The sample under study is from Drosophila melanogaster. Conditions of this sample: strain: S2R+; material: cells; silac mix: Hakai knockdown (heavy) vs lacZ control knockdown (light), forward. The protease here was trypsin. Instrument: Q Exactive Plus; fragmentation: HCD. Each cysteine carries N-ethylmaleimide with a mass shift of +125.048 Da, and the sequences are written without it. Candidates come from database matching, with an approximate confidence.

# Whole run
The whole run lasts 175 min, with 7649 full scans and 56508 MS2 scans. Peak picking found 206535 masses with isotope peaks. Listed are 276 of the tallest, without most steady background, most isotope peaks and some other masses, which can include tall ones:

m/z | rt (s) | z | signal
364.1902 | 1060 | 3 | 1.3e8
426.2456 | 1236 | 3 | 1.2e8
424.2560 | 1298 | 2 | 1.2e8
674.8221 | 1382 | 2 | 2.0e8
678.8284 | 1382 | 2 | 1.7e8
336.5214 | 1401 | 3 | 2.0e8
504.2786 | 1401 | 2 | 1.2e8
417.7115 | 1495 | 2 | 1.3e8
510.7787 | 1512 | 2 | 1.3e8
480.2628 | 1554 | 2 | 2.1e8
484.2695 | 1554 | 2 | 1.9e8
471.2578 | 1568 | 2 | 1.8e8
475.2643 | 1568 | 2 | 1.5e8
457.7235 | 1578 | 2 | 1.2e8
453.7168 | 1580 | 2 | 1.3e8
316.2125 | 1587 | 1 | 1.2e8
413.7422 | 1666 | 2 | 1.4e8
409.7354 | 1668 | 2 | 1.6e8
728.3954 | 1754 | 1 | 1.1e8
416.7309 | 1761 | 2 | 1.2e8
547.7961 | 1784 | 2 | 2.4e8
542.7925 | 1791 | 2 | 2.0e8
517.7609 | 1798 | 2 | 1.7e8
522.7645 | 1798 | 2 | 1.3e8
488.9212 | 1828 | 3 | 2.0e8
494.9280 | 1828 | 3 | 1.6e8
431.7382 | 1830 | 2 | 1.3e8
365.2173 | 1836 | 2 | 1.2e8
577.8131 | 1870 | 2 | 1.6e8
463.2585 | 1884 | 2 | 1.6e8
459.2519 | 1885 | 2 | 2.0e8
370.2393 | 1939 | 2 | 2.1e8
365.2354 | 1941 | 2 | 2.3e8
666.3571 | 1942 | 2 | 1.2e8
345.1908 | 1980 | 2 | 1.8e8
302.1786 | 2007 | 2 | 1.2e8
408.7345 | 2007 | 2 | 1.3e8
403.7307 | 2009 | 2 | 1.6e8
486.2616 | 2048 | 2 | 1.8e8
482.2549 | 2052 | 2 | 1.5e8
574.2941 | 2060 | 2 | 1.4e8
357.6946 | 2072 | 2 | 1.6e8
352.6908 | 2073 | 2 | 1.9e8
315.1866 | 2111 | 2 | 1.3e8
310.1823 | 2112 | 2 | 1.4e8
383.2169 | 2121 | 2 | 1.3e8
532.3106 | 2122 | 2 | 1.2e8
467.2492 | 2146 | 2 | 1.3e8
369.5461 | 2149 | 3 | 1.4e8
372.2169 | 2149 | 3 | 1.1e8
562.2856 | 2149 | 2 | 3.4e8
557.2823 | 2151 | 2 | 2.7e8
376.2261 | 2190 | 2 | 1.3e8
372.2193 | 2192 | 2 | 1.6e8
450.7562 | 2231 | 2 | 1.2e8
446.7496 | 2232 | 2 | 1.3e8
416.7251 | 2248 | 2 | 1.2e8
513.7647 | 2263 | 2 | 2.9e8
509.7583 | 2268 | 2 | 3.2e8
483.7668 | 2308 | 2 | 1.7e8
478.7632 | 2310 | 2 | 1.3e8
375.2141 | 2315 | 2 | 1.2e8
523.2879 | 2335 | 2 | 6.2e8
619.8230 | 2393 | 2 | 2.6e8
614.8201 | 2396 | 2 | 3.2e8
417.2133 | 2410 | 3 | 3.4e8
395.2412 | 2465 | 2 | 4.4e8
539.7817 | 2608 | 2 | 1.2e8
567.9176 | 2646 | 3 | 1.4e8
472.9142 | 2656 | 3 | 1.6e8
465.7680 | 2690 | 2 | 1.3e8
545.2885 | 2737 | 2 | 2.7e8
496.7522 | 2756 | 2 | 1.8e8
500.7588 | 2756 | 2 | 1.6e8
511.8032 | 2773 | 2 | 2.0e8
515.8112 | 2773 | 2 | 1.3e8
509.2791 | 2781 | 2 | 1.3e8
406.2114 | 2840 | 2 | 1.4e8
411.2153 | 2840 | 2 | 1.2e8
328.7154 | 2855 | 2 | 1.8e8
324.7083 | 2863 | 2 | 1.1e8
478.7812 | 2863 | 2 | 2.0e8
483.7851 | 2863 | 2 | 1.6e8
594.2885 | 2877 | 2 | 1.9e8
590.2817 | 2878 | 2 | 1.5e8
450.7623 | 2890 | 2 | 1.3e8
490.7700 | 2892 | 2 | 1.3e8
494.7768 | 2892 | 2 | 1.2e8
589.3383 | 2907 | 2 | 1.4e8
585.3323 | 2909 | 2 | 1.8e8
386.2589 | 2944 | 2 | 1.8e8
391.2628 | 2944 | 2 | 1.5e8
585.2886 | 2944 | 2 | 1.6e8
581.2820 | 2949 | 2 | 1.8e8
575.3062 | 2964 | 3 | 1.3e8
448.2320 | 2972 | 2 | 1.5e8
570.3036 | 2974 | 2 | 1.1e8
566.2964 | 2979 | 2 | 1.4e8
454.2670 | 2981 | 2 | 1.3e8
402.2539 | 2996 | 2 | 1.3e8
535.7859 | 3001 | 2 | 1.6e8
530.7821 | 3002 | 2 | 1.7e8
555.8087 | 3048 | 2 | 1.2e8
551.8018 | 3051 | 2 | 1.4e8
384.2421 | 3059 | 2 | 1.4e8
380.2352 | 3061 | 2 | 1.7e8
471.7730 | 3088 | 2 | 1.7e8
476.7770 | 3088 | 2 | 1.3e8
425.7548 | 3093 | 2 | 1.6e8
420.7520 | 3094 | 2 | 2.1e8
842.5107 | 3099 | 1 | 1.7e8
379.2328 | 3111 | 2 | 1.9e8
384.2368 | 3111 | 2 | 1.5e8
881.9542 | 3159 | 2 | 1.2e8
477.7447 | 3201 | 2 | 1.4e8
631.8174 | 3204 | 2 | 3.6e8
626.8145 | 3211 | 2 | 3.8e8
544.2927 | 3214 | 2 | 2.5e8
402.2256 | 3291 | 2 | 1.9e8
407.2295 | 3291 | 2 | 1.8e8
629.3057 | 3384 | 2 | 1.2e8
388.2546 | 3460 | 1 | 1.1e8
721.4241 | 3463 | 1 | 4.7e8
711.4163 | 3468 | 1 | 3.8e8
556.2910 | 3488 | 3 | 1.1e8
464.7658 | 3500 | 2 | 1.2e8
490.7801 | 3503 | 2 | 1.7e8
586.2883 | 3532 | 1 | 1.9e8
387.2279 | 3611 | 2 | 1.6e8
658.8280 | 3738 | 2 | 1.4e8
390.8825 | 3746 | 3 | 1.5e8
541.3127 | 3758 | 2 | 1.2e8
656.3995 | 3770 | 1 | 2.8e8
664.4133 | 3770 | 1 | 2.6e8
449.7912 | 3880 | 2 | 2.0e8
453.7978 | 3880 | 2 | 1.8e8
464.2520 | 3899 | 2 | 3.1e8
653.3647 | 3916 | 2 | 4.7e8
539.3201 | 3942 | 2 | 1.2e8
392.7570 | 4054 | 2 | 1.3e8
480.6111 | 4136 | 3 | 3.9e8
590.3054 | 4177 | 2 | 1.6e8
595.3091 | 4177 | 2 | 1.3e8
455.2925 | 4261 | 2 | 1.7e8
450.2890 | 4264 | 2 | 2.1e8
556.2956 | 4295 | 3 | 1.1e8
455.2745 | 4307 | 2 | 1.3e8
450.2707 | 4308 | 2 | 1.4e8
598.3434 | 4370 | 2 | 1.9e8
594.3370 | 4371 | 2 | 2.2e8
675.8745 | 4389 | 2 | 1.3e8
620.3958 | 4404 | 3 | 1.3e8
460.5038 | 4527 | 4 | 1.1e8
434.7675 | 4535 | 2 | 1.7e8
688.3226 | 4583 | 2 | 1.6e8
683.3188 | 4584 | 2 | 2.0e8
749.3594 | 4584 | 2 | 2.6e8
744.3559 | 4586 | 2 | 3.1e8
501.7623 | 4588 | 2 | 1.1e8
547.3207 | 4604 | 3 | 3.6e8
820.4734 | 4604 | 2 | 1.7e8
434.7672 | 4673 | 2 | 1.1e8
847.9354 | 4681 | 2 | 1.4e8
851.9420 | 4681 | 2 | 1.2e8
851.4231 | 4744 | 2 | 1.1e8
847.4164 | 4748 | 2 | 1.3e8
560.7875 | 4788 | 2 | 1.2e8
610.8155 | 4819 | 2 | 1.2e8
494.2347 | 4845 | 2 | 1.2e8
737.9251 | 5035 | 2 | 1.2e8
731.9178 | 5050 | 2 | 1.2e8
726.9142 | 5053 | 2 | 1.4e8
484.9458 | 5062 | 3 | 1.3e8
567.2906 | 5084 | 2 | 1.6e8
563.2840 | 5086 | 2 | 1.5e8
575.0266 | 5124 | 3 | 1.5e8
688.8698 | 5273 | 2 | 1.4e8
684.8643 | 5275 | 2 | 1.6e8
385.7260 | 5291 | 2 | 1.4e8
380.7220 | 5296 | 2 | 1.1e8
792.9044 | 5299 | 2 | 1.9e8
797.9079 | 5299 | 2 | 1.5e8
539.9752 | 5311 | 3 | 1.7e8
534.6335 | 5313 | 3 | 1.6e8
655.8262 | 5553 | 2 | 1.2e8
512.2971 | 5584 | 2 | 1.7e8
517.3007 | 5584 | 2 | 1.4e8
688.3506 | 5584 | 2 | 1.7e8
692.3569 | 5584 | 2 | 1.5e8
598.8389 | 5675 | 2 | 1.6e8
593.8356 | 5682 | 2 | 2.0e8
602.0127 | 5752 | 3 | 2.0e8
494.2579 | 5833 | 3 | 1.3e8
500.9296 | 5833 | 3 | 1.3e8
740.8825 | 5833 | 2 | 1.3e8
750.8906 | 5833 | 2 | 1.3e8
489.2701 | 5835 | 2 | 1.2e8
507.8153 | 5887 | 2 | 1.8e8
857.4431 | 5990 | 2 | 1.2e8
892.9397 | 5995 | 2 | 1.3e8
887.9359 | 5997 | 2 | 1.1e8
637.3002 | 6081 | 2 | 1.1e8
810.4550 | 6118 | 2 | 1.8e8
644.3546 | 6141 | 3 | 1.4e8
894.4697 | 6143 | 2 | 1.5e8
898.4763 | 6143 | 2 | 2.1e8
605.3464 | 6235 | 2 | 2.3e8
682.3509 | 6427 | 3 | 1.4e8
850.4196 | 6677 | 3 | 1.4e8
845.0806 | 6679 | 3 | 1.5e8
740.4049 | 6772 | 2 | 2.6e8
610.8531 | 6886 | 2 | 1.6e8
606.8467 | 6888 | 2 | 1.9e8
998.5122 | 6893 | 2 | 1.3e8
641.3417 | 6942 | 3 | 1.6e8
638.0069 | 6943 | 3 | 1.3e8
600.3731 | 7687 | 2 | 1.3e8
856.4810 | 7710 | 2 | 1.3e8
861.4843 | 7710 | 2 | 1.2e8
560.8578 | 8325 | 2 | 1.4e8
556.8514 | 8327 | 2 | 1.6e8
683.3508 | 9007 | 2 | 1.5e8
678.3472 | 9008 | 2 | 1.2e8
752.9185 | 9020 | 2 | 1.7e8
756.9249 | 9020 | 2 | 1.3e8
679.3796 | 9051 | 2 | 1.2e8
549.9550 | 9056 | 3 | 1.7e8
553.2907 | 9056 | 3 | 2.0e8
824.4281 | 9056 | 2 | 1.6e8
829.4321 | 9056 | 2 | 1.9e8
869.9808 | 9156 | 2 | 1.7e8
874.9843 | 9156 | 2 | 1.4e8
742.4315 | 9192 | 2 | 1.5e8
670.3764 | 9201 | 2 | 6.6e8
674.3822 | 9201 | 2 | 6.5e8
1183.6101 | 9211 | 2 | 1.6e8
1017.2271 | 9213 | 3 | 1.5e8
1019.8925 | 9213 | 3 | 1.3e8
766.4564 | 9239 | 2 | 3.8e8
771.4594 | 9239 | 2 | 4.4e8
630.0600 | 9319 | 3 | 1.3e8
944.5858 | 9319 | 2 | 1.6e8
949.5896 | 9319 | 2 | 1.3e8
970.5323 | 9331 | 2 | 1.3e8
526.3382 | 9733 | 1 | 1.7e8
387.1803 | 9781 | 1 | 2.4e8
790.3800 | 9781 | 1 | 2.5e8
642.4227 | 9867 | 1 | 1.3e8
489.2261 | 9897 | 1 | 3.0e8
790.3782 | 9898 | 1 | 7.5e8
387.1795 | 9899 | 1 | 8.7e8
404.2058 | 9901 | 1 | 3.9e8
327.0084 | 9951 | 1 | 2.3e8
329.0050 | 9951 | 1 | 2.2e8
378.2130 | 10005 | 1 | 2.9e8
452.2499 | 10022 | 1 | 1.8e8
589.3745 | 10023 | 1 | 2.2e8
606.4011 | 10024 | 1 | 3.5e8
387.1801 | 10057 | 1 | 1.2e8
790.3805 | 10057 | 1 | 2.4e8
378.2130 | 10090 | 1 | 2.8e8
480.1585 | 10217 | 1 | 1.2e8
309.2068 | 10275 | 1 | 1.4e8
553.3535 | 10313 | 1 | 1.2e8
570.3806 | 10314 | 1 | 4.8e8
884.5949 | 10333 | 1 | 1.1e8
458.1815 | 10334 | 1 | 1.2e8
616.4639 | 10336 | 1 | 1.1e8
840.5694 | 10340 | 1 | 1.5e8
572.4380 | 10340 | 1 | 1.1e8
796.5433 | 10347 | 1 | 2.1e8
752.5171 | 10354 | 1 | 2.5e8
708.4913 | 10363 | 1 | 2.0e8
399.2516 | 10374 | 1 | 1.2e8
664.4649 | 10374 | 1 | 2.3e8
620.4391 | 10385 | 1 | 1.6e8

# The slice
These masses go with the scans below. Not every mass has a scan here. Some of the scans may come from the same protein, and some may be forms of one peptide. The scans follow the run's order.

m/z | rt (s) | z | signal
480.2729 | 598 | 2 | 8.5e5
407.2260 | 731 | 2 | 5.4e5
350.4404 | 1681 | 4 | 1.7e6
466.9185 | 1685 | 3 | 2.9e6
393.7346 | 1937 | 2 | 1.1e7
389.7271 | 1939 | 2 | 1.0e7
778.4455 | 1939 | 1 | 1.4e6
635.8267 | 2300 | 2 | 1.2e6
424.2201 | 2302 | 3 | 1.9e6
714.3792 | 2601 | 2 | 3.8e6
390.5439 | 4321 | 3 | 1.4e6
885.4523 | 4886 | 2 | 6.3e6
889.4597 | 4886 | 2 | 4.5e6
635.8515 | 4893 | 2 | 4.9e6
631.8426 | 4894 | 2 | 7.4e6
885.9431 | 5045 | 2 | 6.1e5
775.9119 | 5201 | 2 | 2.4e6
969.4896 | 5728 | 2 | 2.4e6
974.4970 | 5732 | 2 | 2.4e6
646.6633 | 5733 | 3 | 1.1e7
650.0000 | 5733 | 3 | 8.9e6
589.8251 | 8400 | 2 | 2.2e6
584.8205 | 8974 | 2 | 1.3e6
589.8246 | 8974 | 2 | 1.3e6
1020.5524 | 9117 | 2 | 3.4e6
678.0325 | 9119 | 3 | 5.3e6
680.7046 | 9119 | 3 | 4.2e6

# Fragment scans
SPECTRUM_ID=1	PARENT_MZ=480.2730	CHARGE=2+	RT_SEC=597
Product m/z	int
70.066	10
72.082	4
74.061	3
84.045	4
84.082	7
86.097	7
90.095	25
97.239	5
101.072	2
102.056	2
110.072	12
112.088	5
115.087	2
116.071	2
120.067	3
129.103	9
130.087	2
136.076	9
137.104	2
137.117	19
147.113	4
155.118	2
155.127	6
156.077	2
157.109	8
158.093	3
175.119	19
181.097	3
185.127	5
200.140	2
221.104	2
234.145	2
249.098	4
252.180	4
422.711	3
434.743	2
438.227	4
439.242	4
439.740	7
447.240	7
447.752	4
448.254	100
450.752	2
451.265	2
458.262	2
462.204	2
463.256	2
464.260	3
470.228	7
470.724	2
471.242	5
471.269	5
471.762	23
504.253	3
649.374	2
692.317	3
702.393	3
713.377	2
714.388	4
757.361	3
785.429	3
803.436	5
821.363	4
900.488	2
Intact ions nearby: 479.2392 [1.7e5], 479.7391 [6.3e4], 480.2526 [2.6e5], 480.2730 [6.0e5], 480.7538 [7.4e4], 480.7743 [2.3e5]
Best hit: RTVVGSNAR (good, 90%)
Interpreted peaks: 175.119 y1 | 447.240 y4 | 504.253 y5 | 702.393 y7 | 803.436 y8 | 714.388 b7 | 785.429 b8 | 157.109 y1-H2O | 158.093 y1-NH3 | 471.269 p-H2O^2 | 471.762 p-NH3^2 | 72.082 imm(V) | 74.061 imm(T) | 112.088 imm(R-NH3)

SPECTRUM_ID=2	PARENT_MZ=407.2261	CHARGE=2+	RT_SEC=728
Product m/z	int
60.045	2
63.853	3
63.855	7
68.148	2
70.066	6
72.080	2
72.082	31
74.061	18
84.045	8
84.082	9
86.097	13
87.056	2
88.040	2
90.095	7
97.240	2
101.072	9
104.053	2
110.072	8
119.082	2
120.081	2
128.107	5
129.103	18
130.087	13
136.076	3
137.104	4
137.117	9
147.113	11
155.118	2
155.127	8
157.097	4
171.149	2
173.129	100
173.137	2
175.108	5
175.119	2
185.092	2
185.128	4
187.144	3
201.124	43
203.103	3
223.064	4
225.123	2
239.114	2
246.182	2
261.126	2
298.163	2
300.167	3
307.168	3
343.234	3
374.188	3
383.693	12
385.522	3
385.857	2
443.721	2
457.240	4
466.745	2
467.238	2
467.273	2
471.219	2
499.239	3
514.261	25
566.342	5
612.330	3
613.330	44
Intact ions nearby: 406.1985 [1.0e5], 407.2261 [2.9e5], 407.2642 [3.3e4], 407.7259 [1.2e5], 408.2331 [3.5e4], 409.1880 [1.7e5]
Best hit: TVVGSNAR(+10.01) (good, 90%)
Interpreted peaks: 185.128 y1 | 457.240 y4 | 514.261 y5 | 613.330 y6 | 307.168 y6^2 | 201.124 b2 | 298.163 y6-H2O^2 | 74.061 a1 | 173.129 a2 | 129.103 internal-VG-CO | 157.097 internal-VG | 60.045 imm(S) | 72.082 imm(V) | 87.056 imm(N)

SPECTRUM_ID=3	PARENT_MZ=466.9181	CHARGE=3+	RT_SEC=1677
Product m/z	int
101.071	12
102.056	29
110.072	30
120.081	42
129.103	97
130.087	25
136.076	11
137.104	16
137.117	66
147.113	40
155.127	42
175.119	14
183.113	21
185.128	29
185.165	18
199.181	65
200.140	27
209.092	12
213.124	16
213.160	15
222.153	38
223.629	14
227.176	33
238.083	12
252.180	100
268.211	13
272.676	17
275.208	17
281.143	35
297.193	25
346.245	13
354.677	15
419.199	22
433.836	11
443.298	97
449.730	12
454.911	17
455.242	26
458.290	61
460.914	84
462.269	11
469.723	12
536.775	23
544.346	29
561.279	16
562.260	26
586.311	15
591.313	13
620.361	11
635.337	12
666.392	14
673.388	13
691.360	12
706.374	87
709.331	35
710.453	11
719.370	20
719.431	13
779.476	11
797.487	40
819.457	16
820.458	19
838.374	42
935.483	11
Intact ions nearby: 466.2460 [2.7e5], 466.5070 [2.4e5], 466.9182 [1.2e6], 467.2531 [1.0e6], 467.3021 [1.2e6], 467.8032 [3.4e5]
Best hit: QVVHDFETPAKK (firm, 99%)
Interpreted peaks: 147.113 y1 | 275.208 y2 | 346.245 y3 | 443.298 y4 | 222.153 y4^2 | 544.346 y5 | 272.676 y5^2 | 673.388 y6 | 820.458 y7 | 935.483 y8 | 536.775 y9^2 | 586.311 y10^2 | 129.103 y1-H2O | 130.087 y1-NH3 | 223.629 b4-H2O^2 | 561.279 b5-H2O | 562.260 b5-NH3 | 281.143 b5-H2O^2 | 709.331 b6-NH3 | 354.677 b6-H2O^2 | 838.374 b7-NH3 | 419.199 b7-H2O^2 | 469.723 b8-H2O^2 | 101.071 a1 | 200.140 a2 | 460.914 p-H2O^3 | 297.193 internal-PAK | 102.056 imm(E) | 110.072 imm(H) | 120.081 imm(F)

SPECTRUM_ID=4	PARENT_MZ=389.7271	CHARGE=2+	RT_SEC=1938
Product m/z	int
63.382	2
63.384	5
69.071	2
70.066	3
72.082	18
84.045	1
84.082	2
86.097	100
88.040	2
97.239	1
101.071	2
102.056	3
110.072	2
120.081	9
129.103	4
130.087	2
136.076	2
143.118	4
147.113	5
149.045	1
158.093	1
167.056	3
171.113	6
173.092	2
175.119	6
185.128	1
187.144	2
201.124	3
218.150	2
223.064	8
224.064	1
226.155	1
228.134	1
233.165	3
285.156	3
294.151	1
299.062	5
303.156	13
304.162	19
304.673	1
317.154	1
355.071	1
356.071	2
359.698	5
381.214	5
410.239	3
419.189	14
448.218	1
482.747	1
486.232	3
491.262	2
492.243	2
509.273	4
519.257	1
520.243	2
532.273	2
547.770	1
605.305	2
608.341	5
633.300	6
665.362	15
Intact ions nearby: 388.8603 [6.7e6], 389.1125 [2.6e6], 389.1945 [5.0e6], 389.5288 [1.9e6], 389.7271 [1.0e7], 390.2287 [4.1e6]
Best hit: LGVQYAK (firm, 99%)
Interpreted peaks: 147.113 y1 | 218.150 y2 | 381.214 y3 | 509.273 y4 | 608.341 y5 | 304.673 y5^2 | 665.362 y6 | 171.113 b2 | 129.103 y1-H2O | 130.087 y1-NH3 | 201.124 y2-NH3 | 491.262 y4-H2O | 492.243 y4-NH3 | 143.118 a2 | 228.134 internal-VQ | 285.156 internal-GVQ | 448.218 internal-GVQY | 72.082 imm(V) | 84.045 imm(Q-NH3) | 84.082 imm(K-NH3) | 86.097 imm(L/I) | 101.071 imm(Q) | 136.076 imm(Y)

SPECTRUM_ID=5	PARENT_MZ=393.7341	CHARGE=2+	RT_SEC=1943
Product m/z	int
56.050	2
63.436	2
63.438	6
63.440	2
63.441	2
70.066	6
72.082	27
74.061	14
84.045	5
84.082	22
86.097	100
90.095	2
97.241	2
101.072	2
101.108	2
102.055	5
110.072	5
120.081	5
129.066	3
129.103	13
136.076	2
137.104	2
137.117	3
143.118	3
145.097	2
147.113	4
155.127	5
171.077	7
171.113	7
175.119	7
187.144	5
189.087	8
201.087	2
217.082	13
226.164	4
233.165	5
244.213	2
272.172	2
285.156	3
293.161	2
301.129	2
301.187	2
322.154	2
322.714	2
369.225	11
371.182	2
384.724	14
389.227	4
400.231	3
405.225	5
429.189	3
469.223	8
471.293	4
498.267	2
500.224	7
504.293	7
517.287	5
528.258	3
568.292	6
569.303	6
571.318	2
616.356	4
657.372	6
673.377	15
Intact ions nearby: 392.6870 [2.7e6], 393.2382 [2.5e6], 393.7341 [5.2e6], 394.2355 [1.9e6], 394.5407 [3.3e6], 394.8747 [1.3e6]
Against scan 4, this peptide measures about 8.01 Da heavier. The peaks in common include scan 4's b2. Moved by the same mass: scan 4's y1 to 155.127, y2 to 226.164, y3 to 389.227, y4 to 517.287, y5 to 616.356.
Best hit: LGVQYAK(+8.01) (good, 90%)
Interpreted peaks: 155.127 y1 | 226.164 y2 | 389.227 y3 | 517.287 y4 | 616.356 y5 | 673.377 y6 | 171.113 b2 | 137.117 y1-H2O | 143.118 a2 | 285.156 internal-GVQ | 72.082 imm(V) | 84.045 imm(Q-NH3) | 86.097 imm(L/I) | 101.072 imm(Q) | 136.076 imm(Y)

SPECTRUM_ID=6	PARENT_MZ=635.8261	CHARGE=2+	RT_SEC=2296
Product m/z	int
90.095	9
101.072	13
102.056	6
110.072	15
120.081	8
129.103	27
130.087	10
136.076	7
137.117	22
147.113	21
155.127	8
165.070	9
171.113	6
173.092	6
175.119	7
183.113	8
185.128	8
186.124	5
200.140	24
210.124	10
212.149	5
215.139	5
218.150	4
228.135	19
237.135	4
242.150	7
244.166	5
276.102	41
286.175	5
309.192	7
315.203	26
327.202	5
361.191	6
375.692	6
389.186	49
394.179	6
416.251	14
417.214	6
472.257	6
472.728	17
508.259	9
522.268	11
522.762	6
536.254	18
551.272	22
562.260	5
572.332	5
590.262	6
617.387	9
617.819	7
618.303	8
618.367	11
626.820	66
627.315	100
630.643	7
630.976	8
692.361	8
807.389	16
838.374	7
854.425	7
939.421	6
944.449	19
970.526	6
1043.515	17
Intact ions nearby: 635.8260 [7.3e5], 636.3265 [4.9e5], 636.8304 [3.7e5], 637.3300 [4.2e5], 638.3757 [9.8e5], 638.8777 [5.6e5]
Compared with scan 3, this peptide measures about 128.09 Da lighter. Recurring here: that scan's y1. Shifted by that mass: scan 3's y3 to 218.150 (y2 here), y4 to 315.203 (y3 here), y5 to 416.251 (y4 here), y7 to 692.361 (y6 here), y8 to 807.389 (y7 here).
Best hit: QVVHDFETPAK (firm, 99%)
Interpreted peaks: 147.113 y1 | 218.150 y2 | 315.203 y3 | 416.251 y4 | 692.361 y6 | 807.389 y7 | 944.449 y8 | 472.728 y8^2 | 1043.515 y9 | 228.135 b2 | 327.202 b3 | 129.103 y1-H2O | 130.087 y1-NH3 | 210.124 b2-H2O | 309.192 b3-H2O | 562.260 b5-NH3 | 838.374 b7-NH3 | 939.421 b8-NH3 | 101.072 a1 | 200.140 a2 | 626.820 p-H2O^2 | 627.315 p-NH3^2 | 237.135 internal-VH | 102.056 imm(E) | 110.072 imm(H) | 120.081 imm(F)

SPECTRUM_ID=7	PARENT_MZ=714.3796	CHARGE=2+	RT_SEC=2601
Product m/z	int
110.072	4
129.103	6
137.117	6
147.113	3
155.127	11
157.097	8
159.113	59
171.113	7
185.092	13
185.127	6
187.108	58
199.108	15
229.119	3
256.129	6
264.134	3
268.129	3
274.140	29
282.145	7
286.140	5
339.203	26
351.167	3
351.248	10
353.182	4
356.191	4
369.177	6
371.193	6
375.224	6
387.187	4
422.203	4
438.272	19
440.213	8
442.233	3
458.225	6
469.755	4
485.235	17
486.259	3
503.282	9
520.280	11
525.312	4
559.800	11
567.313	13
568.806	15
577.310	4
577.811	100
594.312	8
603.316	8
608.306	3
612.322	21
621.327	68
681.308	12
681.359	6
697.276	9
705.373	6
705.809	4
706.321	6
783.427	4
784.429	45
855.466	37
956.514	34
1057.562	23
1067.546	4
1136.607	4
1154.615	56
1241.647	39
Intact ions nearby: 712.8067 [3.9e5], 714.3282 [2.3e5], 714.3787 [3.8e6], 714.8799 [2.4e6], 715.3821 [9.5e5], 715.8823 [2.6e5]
Best hit: SVSPTTAATSSSPVK(+8.01) (firm, 99%)
Interpreted peaks: 155.127 y1 | 351.248 y3 | 525.312 y5 | 784.429 y8 | 855.466 y9 | 956.514 y10 | 1057.562 y11 | 1154.615 y12 | 577.811 y12^2 | 1241.647 y13 | 621.327 y13^2 | 187.108 b2 | 274.140 b3 | 371.193 b4 | 137.117 y1-H2O | 469.755 y10-H2O^2 | 520.280 y11-H2O^2 | 1136.607 y12-H2O | 568.806 y12-H2O^2 | 612.322 y13-H2O^2 | 256.129 b3-H2O | 353.182 b4-H2O | 159.113 a2 | 705.373 p-H2O^2 | 157.097 internal-SP-CO | 171.113 internal-PT-CO | 185.092 internal-SP | 199.108 internal-PT | 268.129 internal-SPT-H2O | 286.140 internal-SPT | 387.187 internal-SPTT | 442.233 internal-PTTAA

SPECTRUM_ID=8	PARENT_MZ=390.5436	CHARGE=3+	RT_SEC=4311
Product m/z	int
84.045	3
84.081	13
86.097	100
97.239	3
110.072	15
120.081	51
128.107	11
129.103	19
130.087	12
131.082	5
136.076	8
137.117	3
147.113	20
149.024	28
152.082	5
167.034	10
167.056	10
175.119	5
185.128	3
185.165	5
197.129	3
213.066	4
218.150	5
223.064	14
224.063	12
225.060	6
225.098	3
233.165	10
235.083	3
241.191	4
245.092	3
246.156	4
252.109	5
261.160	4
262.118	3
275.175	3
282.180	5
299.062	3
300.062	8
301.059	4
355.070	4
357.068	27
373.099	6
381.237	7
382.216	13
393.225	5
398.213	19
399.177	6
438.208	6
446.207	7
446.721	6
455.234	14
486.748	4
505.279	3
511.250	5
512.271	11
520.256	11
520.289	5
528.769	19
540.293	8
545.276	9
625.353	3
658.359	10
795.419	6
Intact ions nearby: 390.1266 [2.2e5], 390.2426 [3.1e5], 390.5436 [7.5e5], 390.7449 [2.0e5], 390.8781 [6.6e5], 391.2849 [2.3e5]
Best hit: LFNHLVCAK (firm, 99%)
Interpreted peaks: 147.113 y1 | 218.150 y2 | 446.207 y3 | 545.276 y4 | 658.359 y5 | 795.419 y6 | 398.213 y6^2 | 455.234 y7^2 | 528.769 y8^2 | 261.160 b2 | 129.103 y1-H2O | 130.087 y1-NH3 | 446.721 y7-NH3^2 | 520.256 y8-NH3^2 | 233.165 a2 | 252.109 internal-NH | 262.118 internal-FN | 399.177 internal-FNH | 84.081 imm(K-NH3) | 86.097 imm(L/I) | 110.072 imm(H) | 120.081 imm(F)

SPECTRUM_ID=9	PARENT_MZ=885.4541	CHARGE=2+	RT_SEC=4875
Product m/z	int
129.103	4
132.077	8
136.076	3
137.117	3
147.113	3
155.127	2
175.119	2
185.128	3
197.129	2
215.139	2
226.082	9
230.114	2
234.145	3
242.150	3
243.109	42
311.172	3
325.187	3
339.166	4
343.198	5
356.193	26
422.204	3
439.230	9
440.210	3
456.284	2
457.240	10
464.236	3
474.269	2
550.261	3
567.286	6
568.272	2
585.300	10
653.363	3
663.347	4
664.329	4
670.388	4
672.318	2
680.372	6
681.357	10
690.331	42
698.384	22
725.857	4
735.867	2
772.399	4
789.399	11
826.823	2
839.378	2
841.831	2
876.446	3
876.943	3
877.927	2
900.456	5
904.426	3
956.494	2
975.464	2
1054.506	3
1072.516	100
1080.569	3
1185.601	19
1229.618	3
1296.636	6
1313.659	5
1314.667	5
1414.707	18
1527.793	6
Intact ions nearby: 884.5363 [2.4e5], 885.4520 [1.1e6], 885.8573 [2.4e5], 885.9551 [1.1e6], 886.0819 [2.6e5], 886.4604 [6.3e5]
Best hit: NQLTQLPADVPETESK (firm, 99%)
Interpreted peaks: 147.113 y1 | 234.145 y2 | 464.236 y4 | 690.331 y6 | 789.399 y7 | 904.426 y8 | 975.464 y9 | 1072.516 y10 | 1185.601 y11 | 1313.659 y12 | 1414.707 y13 | 1527.793 y14 | 243.109 b2 | 356.193 b3 | 457.240 b4 | 585.300 b5 | 698.384 b6 | 1080.569 b10 | 129.103 y1-H2O | 672.318 y6-H2O | 1054.506 y10-H2O | 1296.636 y12-NH3 | 226.082 b2-NH3 | 339.166 b3-NH3 | 439.230 b4-H2O | 440.210 b4-NH3 | 567.286 b5-H2O | 568.272 b5-NH3 | 680.372 b6-H2O | 681.357 b6-NH3 | 670.388 a6 | 876.446 p-H2O^2 | 876.943 p-NH3^2 | 197.129 internal-VP | 215.139 internal-LT | 230.114 internal-TQ | 242.150 internal-QL | 325.187 internal-QLT-H2O | 343.198 internal-QLT | 456.284 internal-LTQL | 1314.667 y12 iso1

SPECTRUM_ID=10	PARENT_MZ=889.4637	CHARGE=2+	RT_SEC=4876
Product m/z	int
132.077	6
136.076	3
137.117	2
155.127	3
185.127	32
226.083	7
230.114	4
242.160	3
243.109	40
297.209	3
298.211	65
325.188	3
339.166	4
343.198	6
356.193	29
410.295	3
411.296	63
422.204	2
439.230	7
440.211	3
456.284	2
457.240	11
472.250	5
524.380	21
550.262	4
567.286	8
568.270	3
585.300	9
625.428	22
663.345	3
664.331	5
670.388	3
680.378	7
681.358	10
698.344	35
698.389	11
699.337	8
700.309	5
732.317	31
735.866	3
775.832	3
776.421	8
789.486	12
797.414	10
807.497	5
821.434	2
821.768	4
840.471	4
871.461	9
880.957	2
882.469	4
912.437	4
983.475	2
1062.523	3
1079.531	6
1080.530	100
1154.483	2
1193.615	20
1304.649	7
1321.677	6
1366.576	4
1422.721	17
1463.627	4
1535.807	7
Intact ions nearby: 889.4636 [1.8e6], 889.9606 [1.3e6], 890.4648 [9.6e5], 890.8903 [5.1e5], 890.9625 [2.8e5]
Compared with scan 9, the neutral mass is about 8.02 Da heavier. Shared peaks include scan 9's b2, b3, b4, b5 and b6. Shifted by that mass: scan 9's y1 to 155.127, y2 to 242.160, y4 to 472.250, y6 to 698.344, y7 to 797.414.
Best hit: NQLTQLPADVPETESK(+8.01) (good, 90%)
Interpreted peaks: 155.127 y1 | 242.160 y2 | 472.250 y4 | 698.344 y6 | 797.414 y7 | 912.437 y8 | 983.475 y9 | 1080.530 y10 | 1193.615 y11 | 1321.677 y12 | 1422.721 y13 | 1535.807 y14 | 243.109 b2 | 356.193 b3 | 457.240 b4 | 585.300 b5 | 698.389 b6 | 137.117 y1-H2O | 1062.523 y10-H2O | 1304.649 y12-NH3 | 226.083 b2-NH3 | 339.166 b3-NH3 | 439.230 b4-H2O | 440.211 b4-NH3 | 567.286 b5-H2O | 568.270 b5-NH3 | 680.378 b6-H2O | 681.358 b6-NH3 | 670.388 a6 | 230.114 internal-TQ | 325.188 internal-QLT-H2O | 343.198 internal-QLT | 456.284 internal-LTQL

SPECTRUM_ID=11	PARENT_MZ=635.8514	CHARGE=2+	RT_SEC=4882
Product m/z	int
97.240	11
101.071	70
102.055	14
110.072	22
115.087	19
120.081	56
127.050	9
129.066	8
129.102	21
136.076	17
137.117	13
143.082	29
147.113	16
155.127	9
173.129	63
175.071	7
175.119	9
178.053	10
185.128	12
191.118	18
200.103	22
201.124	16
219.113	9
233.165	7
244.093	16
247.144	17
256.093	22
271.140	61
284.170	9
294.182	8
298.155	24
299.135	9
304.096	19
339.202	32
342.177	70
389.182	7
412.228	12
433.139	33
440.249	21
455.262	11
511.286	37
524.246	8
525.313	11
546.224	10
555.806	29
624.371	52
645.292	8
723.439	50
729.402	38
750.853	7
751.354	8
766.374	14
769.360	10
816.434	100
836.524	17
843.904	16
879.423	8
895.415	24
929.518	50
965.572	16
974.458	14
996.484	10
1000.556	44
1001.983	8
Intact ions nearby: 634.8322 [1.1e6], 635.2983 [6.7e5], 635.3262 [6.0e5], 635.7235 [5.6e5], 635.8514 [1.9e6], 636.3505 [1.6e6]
Best hit: AAQAISGFLQEK(+8.01) (firm, 99%)
Interpreted peaks: 155.127 y1 | 284.170 y2 | 412.228 y3 | 525.313 y4 | 729.402 y6 | 816.434 y7 | 929.518 y8 | 1000.556 y9 | 143.082 b2 | 271.140 b3 | 342.177 b4 | 455.262 b5 | 137.117 y1-H2O | 555.806 y10-H2O^2 | 115.087 a2 | 101.071 imm(Q) | 102.055 imm(E) | 120.081 imm(F)

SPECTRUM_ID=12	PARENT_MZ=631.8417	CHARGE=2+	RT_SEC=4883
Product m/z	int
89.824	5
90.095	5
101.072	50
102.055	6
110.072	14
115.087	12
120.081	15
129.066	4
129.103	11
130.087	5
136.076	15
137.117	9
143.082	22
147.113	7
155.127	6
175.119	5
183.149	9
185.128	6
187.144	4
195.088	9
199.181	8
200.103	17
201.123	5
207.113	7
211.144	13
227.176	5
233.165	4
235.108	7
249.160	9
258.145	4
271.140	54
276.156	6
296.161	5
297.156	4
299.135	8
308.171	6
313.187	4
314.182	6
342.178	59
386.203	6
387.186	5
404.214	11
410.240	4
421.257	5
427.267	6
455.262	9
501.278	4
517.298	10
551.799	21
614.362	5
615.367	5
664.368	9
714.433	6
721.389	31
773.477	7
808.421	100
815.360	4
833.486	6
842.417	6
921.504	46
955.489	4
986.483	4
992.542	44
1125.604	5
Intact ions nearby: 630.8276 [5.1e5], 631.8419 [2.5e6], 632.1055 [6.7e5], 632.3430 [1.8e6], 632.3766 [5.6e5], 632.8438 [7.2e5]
Relative to scan 11, the neutral mass is about 8.02 Da lighter. The peaks in common include that scan's b2, b3, b4 and b5. Shifted by that mass: that scan's y1 to 147.113, y2 to 276.156, y3 to 404.214, y4 to 517.298, y6 to 721.389.
Best hit: AAQAISGFLQEK (firm, 99%)
Interpreted peaks: 147.113 y1 | 276.156 y2 | 404.214 y3 | 517.298 y4 | 664.368 y5 | 721.389 y6 | 808.421 y7 | 921.504 y8 | 992.542 y9 | 143.082 b2 | 271.140 b3 | 342.178 b4 | 455.262 b5 | 129.103 y1-H2O | 130.087 y1-NH3 | 258.145 y2-H2O | 386.203 y3-H2O | 387.186 y3-NH3 | 551.799 y10-H2O^2 | 115.087 a2 | 314.182 a4 | 427.267 a5 | 185.128 internal-AI | 200.103 internal-AQ | 201.123 internal-IS | 313.187 internal-QAI | 101.072 imm(Q) | 102.055 imm(E) | 120.081 imm(F)
Looks chimeric with: HGLIFTTGFNR, charge 2, m/z 631.84; its peaks: 175.119 y1 | 195.088 b2 | 308.171 b3 | 421.257 b4 | 842.417 y7 | 1125.604 y10

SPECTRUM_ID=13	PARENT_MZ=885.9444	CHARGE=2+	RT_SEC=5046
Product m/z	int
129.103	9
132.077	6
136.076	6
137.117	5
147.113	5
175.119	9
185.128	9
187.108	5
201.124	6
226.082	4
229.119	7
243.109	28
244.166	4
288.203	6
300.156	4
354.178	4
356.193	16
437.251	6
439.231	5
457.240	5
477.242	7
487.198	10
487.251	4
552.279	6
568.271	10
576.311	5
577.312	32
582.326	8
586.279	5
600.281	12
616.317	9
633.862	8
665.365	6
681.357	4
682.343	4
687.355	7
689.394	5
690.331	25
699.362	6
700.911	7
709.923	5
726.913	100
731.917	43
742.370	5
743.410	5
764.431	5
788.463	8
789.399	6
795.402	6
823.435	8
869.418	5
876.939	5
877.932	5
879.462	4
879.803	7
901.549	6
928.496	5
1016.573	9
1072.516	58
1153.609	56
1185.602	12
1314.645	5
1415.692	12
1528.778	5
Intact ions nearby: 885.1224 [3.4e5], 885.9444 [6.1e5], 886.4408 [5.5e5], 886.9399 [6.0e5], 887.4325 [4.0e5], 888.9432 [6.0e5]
Relative to scan 9, this peptide measures about 0.98 Da heavier. Shared peaks include that scan's b2, b3, b4, y1, y6, y7, y10 and y11. Shifted by that mass: scan 9's b5 to 586.279, b6 to 699.362, y12 to 1314.645, y13 to 1415.692, y14 to 1528.778.
Best hit: NQLTQ(+0.98)LPADVPETESK (firm, 99%)
Interpreted peaks: 147.113 y1 | 690.331 y6 | 789.399 y7 | 1072.516 y10 | 1185.602 y11 | 1314.645 y12 | 1415.692 y13 | 1528.778 y14 | 243.109 b2 | 356.193 b3 | 457.240 b4 | 586.279 b5 | 699.362 b6 | 129.103 y1-H2O | 226.082 b2-NH3 | 439.231 b4-H2O | 568.271 b5-H2O | 681.357 b6-H2O | 682.343 b6-NH3 | 876.939 p-H2O^2

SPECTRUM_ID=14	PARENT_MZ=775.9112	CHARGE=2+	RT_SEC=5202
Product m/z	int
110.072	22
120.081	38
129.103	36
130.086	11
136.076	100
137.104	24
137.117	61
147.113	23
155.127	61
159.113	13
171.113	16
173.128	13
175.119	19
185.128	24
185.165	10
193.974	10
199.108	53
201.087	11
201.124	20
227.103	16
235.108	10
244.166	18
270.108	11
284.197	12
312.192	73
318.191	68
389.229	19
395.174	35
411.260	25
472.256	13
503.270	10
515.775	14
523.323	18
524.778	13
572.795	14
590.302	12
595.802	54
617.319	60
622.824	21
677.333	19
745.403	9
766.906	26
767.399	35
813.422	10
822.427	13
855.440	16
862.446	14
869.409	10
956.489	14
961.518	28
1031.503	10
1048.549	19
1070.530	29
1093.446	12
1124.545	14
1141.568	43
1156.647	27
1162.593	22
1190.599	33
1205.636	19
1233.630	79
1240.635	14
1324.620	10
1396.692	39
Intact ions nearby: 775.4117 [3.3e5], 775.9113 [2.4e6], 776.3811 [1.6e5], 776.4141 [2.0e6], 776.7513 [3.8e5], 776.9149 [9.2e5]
Best hit: CR(+10.01)PLAVSVSNAYK(+8.01) (firm, 99%)
Interpreted peaks: 155.127 y1 | 318.191 y2 | 389.229 y3 | 503.270 y4 | 590.302 y5 | 1156.647 y11 | 395.174 b2 | 862.446 b7 | 961.518 b8 | 1048.549 b9 | 524.778 b9^2 | 1162.593 b10 | 1233.630 b11 | 617.319 b11^2 | 1396.692 b12 | 137.117 y1-H2O | 472.256 b8-H2O^2 | 515.775 b9-H2O^2 | 572.795 b10-H2O^2 | 1205.636 a11 | 766.906 p-H2O^2 | 767.399 p-NH3^2 | 171.113 internal-AV | 185.128 internal-LA | 235.108 internal-AY | 284.197 internal-LAV | 136.076 imm(Y)

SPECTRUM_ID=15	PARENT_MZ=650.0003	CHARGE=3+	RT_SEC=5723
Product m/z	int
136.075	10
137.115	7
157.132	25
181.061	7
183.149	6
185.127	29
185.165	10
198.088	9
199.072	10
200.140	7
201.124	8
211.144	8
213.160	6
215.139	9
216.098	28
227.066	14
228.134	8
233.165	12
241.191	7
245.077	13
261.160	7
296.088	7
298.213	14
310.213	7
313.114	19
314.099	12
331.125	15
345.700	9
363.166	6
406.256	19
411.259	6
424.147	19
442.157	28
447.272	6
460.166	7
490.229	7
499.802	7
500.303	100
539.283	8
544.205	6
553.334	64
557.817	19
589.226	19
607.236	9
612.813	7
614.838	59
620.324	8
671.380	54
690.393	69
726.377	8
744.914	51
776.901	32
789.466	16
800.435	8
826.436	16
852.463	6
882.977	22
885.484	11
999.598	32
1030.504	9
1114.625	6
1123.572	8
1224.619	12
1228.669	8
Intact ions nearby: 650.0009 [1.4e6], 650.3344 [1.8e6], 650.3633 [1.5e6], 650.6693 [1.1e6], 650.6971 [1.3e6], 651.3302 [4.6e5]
Best hit: EDSQFINDPLVHPSIAR(+10.01) (firm, 99%)
Interpreted peaks: 185.127 y1 | 553.334 y5 | 690.393 y6 | 345.700 y6^2 | 789.466 y7 | 999.598 y9 | 500.303 y9^2 | 1114.625 y10 | 557.817 y10^2 | 1228.669 y11 | 614.838 y11^2 | 671.380 y12^2 | 744.914 y13^2 | 852.463 y15^2 | 245.077 b2 | 460.166 b4 | 607.236 b5 | 800.435 y14-NH3^2 | 227.066 b2-H2O | 314.099 b3-H2O | 442.157 b4-H2O | 589.226 b5-H2O | 183.149 internal-PL-CO | 185.165 internal-LV-CO | 198.088 internal-SQ-H2O | 200.140 internal-IN-CO | 201.124 internal-SI | 211.144 internal-PL | 213.160 internal-LV | 216.098 internal-SQ | 228.134 internal-IN | 233.165 internal-FI-CO | 261.160 internal-FI | 310.213 internal-PLV | 313.114 internal-DSQ-H2O | 331.125 internal-DSQ | 363.166 internal-SQF | 447.272 internal-PLVH | 490.229 internal-FIND

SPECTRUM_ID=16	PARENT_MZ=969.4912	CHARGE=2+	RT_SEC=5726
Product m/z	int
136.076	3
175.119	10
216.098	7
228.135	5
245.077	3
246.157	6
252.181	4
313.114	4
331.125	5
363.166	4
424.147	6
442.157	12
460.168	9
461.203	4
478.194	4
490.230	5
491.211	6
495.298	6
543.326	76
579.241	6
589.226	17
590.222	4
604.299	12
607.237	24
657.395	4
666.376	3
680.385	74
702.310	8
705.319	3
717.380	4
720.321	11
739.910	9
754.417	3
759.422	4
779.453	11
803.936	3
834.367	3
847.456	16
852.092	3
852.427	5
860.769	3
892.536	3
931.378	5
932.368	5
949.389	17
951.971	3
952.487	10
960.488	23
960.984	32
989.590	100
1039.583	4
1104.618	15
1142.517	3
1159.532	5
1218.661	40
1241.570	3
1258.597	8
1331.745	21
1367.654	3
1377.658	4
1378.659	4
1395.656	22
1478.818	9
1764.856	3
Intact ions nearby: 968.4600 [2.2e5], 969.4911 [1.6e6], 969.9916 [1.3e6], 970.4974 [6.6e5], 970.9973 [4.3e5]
Compared with scan 15, the neutral mass is about 10.01 Da lighter. Shared peaks include scan 15's b2, b4 and b5. Moved by the same mass: scan 15's y1 to 175.119, y5 to 543.326, y6 to 680.385, y7 to 779.453, y9 to 989.590.
Best hit: EDSQFINDPLVHPSIAR (firm, 99%)
Interpreted peaks: 175.119 y1 | 246.157 y2 | 543.326 y5 | 680.385 y6 | 779.453 y7 | 892.536 y8 | 989.590 y9 | 495.298 y9^2 | 1104.618 y10 | 1218.661 y11 | 1331.745 y12 | 666.376 y12^2 | 1478.818 y13 | 739.910 y13^2 | 803.936 y14^2 | 847.456 y15^2 | 245.077 b2 | 460.168 b4 | 607.237 b5 | 720.321 b6 | 834.367 b7 | 949.389 b8 | 1159.532 b10 | 1258.597 b11 | 1395.656 b12 | 442.157 b4-H2O | 589.226 b5-H2O | 702.310 b6-H2O | 931.378 b8-H2O | 932.368 b8-NH3 | 1241.570 b11-NH3 | 579.241 a5 | 1367.654 a12 | 960.488 p-H2O^2 | 960.984 p-NH3^2 | 216.098 internal-SQ | 228.135 internal-IN | 313.114 internal-DSQ-H2O | 331.125 internal-DSQ | 363.166 internal-SQF | 478.194 internal-DSQF | 490.230 internal-FIND

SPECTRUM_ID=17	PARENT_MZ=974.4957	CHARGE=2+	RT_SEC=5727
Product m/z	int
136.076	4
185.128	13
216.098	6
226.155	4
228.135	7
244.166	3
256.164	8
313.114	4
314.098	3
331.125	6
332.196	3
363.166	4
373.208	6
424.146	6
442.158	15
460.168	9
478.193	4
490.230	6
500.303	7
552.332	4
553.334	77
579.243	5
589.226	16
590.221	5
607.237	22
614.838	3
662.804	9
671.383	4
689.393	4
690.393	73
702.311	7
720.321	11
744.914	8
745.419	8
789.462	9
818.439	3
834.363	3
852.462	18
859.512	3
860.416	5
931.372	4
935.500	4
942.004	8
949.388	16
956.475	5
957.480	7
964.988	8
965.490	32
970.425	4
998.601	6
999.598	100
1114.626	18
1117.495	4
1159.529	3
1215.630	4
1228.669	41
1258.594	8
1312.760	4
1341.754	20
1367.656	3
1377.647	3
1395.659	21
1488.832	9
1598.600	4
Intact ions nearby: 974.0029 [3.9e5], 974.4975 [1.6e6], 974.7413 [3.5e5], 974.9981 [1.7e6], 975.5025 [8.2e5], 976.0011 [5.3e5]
The same neutral mass as scan 15, at another charge and at about the same time. Recurring here: scan 15's y9, y9^2, y10, y11, y11^2, y12^2, y13^2 and y15^2.
Best hit: EDSQFINDPLVHPSIAR(+10.01) (firm, 99%)
Interpreted peaks: 185.128 y1 | 256.164 y2 | 553.334 y5 | 690.393 y6 | 789.462 y7 | 999.598 y9 | 500.303 y9^2 | 1114.626 y10 | 1228.669 y11 | 614.838 y11^2 | 1341.754 y12 | 671.383 y12^2 | 1488.832 y13 | 744.914 y13^2 | 852.462 y15^2 | 460.168 b4 | 607.237 b5 | 720.321 b6 | 834.363 b7 | 949.388 b8 | 1159.529 b10 | 1258.594 b11 | 1395.659 b12 | 314.098 b3-H2O | 442.158 b4-H2O | 589.226 b5-H2O | 702.311 b6-H2O | 931.372 b8-H2O | 1377.647 b12-H2O | 579.243 a5 | 1367.656 a12 | 965.490 p-H2O^2 | 216.098 internal-SQ | 228.135 internal-IN | 313.114 internal-DSQ-H2O | 331.125 internal-DSQ | 363.166 internal-SQF | 478.193 internal-DSQF | 490.230 internal-FIND | 745.419 y13^2 iso1

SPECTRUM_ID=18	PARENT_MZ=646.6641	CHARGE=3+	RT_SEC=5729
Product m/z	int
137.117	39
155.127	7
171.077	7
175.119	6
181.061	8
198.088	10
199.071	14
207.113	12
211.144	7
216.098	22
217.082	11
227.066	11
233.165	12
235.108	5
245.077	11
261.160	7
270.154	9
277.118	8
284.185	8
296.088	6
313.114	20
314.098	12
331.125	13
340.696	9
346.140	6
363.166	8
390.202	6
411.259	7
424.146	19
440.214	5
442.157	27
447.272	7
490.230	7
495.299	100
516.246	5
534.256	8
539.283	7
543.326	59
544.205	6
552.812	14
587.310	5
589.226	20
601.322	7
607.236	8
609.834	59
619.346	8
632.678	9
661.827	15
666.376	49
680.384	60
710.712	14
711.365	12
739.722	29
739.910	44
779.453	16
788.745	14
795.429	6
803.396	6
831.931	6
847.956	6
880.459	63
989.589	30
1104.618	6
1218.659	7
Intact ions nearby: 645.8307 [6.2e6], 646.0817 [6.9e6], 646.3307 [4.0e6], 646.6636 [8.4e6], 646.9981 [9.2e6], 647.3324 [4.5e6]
The same neutral mass as scan 16, in a different charge state and at about the same time. The peaks in common include that scan's y6, y7, y9, y9^2, y10, y11, y12^2 and y13^2.
Best hit: EDSQFINDPLVHPSIAR (firm, 99%)
Interpreted peaks: 175.119 y1 | 543.326 y5 | 680.384 y6 | 340.696 y6^2 | 779.453 y7 | 989.589 y9 | 495.299 y9^2 | 1104.618 y10 | 552.812 y10^2 | 1218.659 y11 | 609.834 y11^2 | 666.376 y12^2 | 739.910 y13^2 | 245.077 b2 | 607.236 b5 | 601.322 y11-NH3^2 | 795.429 y14-NH3^2 | 227.066 b2-H2O | 314.098 b3-H2O | 442.157 b4-H2O | 589.226 b5-H2O | 217.082 a2 | 198.088 internal-SQ-H2O | 211.144 internal-PL | 216.098 internal-SQ | 233.165 internal-FI-CO | 261.160 internal-FI | 313.114 internal-DSQ-H2O | 331.125 internal-DSQ | 363.166 internal-SQF | 440.214 internal-INDP | 447.272 internal-PLVH | 490.230 internal-FIND

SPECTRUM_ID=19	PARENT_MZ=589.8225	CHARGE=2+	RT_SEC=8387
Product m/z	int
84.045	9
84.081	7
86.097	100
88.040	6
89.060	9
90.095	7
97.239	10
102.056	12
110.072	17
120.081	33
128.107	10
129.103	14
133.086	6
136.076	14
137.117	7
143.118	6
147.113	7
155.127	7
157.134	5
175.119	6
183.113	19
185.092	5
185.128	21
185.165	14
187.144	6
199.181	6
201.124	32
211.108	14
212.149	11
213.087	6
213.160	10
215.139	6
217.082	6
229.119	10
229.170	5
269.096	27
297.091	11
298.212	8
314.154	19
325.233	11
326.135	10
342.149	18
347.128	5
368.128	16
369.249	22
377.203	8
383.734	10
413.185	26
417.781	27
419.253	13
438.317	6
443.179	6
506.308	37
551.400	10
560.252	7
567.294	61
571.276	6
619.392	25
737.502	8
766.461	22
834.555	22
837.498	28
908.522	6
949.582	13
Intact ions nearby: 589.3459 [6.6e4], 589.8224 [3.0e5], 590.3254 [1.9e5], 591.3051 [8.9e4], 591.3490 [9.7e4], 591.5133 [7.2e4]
Best hit: CIAFLHALR(+10.01) (firm, 99%)
Interpreted peaks: 185.128 y1 | 298.212 y2 | 369.249 y3 | 506.308 y4 | 619.392 y5 | 766.461 y6 | 383.734 y6^2 | 837.498 y7 | 419.253 y7^2 | 342.149 b2 | 413.185 b3 | 560.252 b4 | 314.154 a2 | 86.097 imm(L/I) | 110.072 imm(H) | 120.081 imm(F)

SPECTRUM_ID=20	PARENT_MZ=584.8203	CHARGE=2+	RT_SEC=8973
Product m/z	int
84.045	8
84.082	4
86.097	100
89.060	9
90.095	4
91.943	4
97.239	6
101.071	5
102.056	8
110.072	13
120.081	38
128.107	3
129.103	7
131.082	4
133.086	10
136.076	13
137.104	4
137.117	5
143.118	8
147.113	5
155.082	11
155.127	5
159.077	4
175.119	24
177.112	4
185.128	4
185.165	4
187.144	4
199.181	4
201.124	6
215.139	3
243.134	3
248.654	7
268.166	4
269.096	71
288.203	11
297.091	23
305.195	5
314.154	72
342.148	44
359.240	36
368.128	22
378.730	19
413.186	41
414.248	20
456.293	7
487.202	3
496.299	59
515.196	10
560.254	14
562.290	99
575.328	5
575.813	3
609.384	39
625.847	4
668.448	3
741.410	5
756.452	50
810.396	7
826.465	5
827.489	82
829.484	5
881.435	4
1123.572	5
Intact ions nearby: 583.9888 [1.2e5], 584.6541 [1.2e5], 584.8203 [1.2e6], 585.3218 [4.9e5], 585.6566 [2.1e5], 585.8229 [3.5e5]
Against scan 19, this peptide measures about 10.00 Da lighter. The peaks in common include that scan's b2, b3 and b4. Shifted by that mass: that scan's y1 to 175.119, y2 to 288.203, y3 to 359.240, y4 to 496.299, y5 to 609.384.
Best hit: CIAFLHALR (firm, 99%)
Interpreted peaks: 175.119 y1 | 288.203 y2 | 359.240 y3 | 496.299 y4 | 248.654 y4^2 | 609.384 y5 | 305.195 y5^2 | 756.452 y6 | 378.730 y6^2 | 827.489 y7 | 414.248 y7^2 | 342.148 b2 | 413.186 b3 | 560.254 b4 | 810.396 b6 | 881.435 b7 | 314.154 a2 | 575.813 p-H2O^2 | 185.128 internal-IA | 86.097 imm(L/I) | 110.072 imm(H) | 120.081 imm(F)

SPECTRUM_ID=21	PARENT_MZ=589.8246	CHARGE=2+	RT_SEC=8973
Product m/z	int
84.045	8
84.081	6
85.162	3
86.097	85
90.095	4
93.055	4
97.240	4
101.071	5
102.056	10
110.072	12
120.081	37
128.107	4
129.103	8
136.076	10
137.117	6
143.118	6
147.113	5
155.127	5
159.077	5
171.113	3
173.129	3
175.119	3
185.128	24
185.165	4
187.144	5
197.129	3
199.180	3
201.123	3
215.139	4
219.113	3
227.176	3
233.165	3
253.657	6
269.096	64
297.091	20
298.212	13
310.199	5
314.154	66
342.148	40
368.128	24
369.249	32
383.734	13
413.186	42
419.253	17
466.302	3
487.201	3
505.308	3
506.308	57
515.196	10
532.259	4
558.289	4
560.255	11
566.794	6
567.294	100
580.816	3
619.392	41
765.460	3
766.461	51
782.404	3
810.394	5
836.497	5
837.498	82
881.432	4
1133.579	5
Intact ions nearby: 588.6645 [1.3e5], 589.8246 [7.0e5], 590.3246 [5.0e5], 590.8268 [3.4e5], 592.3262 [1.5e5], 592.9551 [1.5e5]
The same precursor as scan 19, but 10 min later. The peaks in common include that scan's y2, y3, y4, y5, y6, y6^2, y7 and y7^2.
Best hit: CIAFLHALR(+10.01) (firm, 99%)
Interpreted peaks: 185.128 y1 | 298.212 y2 | 369.249 y3 | 506.308 y4 | 253.657 y4^2 | 619.392 y5 | 310.199 y5^2 | 766.461 y6 | 383.734 y6^2 | 837.498 y7 | 419.253 y7^2 | 342.148 b2 | 413.186 b3 | 560.255 b4 | 810.394 b6 | 881.432 b7 | 314.154 a2 | 532.259 a4 | 782.404 a6 | 580.816 p-H2O^2 | 219.113 internal-AF | 86.097 imm(L/I) | 110.072 imm(H) | 120.081 imm(F)

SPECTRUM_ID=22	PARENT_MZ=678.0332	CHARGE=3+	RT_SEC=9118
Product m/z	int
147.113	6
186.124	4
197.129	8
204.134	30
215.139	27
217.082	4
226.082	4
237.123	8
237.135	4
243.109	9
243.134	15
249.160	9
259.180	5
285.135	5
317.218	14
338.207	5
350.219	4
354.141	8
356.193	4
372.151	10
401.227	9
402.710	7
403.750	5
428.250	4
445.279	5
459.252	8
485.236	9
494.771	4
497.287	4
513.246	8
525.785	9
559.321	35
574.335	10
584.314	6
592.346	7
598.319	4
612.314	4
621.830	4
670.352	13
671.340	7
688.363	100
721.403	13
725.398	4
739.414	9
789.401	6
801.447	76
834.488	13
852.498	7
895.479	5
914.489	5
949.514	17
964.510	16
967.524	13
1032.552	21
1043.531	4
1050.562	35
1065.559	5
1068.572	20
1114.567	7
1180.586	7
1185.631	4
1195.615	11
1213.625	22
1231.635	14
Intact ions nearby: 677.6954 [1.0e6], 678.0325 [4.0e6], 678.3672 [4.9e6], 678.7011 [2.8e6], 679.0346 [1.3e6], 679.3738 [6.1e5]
Best hit: ELLVHFIDTYIENQIGK (firm, 99%)
Interpreted peaks: 147.113 y1 | 204.134 y2 | 317.218 y3 | 445.279 y4 | 559.321 y5 | 688.363 y6 | 801.447 y7 | 401.227 y7^2 | 964.510 y8 | 1065.559 y9 | 1180.586 y10 | 789.401 y13^2 | 895.479 y15^2 | 243.134 b2 | 592.346 b5 | 739.414 b6 | 852.498 b7 | 967.524 b8 | 1068.572 b9 | 1231.635 b10 | 186.124 y2-H2O | 428.250 y4-NH3 | 670.352 y6-H2O | 671.340 y6-NH3 | 338.207 b3-H2O | 574.335 b5-H2O | 721.403 b6-H2O | 834.488 b7-H2O | 949.514 b8-H2O | 1050.562 b9-H2O | 525.785 b9-H2O^2 | 1213.625 b10-H2O | 215.139 a2 | 217.082 internal-DT | 237.135 internal-VH | 243.109 internal-NQ | 285.135 internal-HF | 350.219 internal-LVH | 354.141 internal-ENQ-H2O | 356.193 internal-NQI | 372.151 internal-ENQ | 485.236 internal-IENQ | 497.287 internal-LVHF | 513.246 internal-HFID

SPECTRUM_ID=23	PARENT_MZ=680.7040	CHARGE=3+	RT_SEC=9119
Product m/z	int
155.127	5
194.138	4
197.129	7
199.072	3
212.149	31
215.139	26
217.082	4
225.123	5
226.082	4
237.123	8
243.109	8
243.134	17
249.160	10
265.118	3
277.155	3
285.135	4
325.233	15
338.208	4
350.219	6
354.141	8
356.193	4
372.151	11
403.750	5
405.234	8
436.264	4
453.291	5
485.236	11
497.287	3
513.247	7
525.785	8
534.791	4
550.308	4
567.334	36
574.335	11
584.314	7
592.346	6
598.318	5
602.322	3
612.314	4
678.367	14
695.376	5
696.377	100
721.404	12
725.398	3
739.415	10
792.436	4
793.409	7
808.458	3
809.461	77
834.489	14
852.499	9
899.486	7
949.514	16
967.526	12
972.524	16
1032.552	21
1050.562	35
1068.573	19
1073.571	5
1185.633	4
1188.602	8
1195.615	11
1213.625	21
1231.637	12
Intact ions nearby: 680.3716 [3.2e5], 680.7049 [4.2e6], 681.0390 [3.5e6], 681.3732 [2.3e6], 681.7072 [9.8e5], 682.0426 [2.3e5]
Relative to scan 22, this peptide measures about 8.01 Da heavier. Recurring here: scan 22's b2, b5, b6, b7, b8, b9 and b10. Shifted by that mass: that scan's y1 to 155.127, y2 to 212.149, y3 to 325.233, y4 to 453.291, y5 to 567.334.
Best hit: ELLVHFIDTYIENQIGK(+8.01) (firm, 99%)
Interpreted peaks: 155.127 y1 | 212.149 y2 | 325.233 y3 | 453.291 y4 | 567.334 y5 | 696.377 y6 | 809.461 y7 | 405.234 y7^2 | 972.524 y8 | 1073.571 y9 | 1188.602 y10 | 793.409 y13^2 | 899.486 y15^2 | 243.134 b2 | 592.346 b5 | 739.415 b6 | 852.499 b7 | 967.526 b8 | 1068.573 b9 | 534.791 b9^2 | 1231.637 b10 | 194.138 y2-H2O | 436.264 y4-NH3 | 550.308 y5-NH3 | 678.367 y6-H2O | 792.436 y7-NH3 | 225.123 b2-H2O | 338.208 b3-H2O | 574.335 b5-H2O | 721.404 b6-H2O | 834.489 b7-H2O | 949.514 b8-H2O | 1050.562 b9-H2O | 525.785 b9-H2O^2 | 1213.625 b10-H2O | 215.139 a2 | 199.072 internal-DT-H2O | 217.082 internal-DT | 237.123 internal-TY-CO | 243.109 internal-NQ | 249.160 internal-YI-CO | 265.118 internal-TY | 277.155 internal-YI | 285.135 internal-HF | 350.219 internal-LVH | 354.141 internal-ENQ-H2O | 356.193 internal-NQI | 372.151 internal-ENQ | 485.236 internal-IENQ | 497.287 internal-LVHF | 513.247 internal-HFID

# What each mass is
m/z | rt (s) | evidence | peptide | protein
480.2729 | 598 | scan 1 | RTVVGSNAR | eIF2Bdelta
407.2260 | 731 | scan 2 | TVVGSNAR(+10.01) | eIF2Bdelta
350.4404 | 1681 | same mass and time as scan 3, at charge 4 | QVVHDFETPAKK | eIF2Bdelta
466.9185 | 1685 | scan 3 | QVVHDFETPAKK | eIF2Bdelta
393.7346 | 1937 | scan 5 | LGVQYAK(+8.01) | eIF2Bdelta
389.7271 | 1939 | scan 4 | LGVQYAK | eIF2Bdelta
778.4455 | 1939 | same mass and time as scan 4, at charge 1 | LGVQYAK | eIF2Bdelta
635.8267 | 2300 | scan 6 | QVVHDFETPAK | eIF2Bdelta
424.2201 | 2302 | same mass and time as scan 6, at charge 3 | QVVHDFETPAK | eIF2Bdelta
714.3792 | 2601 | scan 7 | SVSPTTAATSSSPVK(+8.01) | eIF2Bdelta
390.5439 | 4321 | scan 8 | LFNHLVCAK | eIF2Bdelta
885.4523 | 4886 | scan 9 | NQLTQLPADVPETESK | eIF2Bdelta
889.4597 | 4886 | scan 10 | NQLTQLPADVPETESK(+8.01) | eIF2Bdelta
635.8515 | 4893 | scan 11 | AAQAISGFLQEK(+8.01) | eIF2Bdelta
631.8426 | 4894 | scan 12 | AAQAISGFLQEK | eIF2Bdelta
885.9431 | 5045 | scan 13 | NQLTQ(+0.98)LPADVPETESK | eIF2Bdelta
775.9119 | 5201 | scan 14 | CR(+10.01)PLAVSVSNAYK(+8.01) | eIF2Bdelta
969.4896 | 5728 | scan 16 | EDSQFINDPLVHPSIAR | eIF2Bdelta
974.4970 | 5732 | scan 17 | EDSQFINDPLVHPSIAR(+10.01) | eIF2Bdelta
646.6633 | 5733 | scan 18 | EDSQFINDPLVHPSIAR | eIF2Bdelta
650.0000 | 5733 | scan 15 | EDSQFINDPLVHPSIAR(+10.01) | eIF2Bdelta
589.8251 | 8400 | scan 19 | CIAFLHALR(+10.01) | eIF2Bdelta
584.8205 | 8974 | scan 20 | CIAFLHALR | eIF2Bdelta
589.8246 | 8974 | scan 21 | CIAFLHALR(+10.01) | eIF2Bdelta
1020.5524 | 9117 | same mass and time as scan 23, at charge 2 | ELLVHFIDTYIENQIGK(+8.01) | eIF2Bdelta
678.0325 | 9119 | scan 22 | ELLVHFIDTYIENQIGK | eIF2Bdelta
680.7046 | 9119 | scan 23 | ELLVHFIDTYIENQIGK(+8.01) | eIF2Bdelta

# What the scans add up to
- Scans 1, 2, 3, 4, 5, 6, 7, 8, 9, 10, 11, 12, 13, 14, 15, 16, 17, 18, 19, 20, 21, 22 and 23: 13 peptides of Translation initiation factor eIF2B subunit delta (eIF2Bdelta, Q9W1Q8). These scans cover residues 260-274, 288-350, 370-382 and 386-430 of its 626 residues.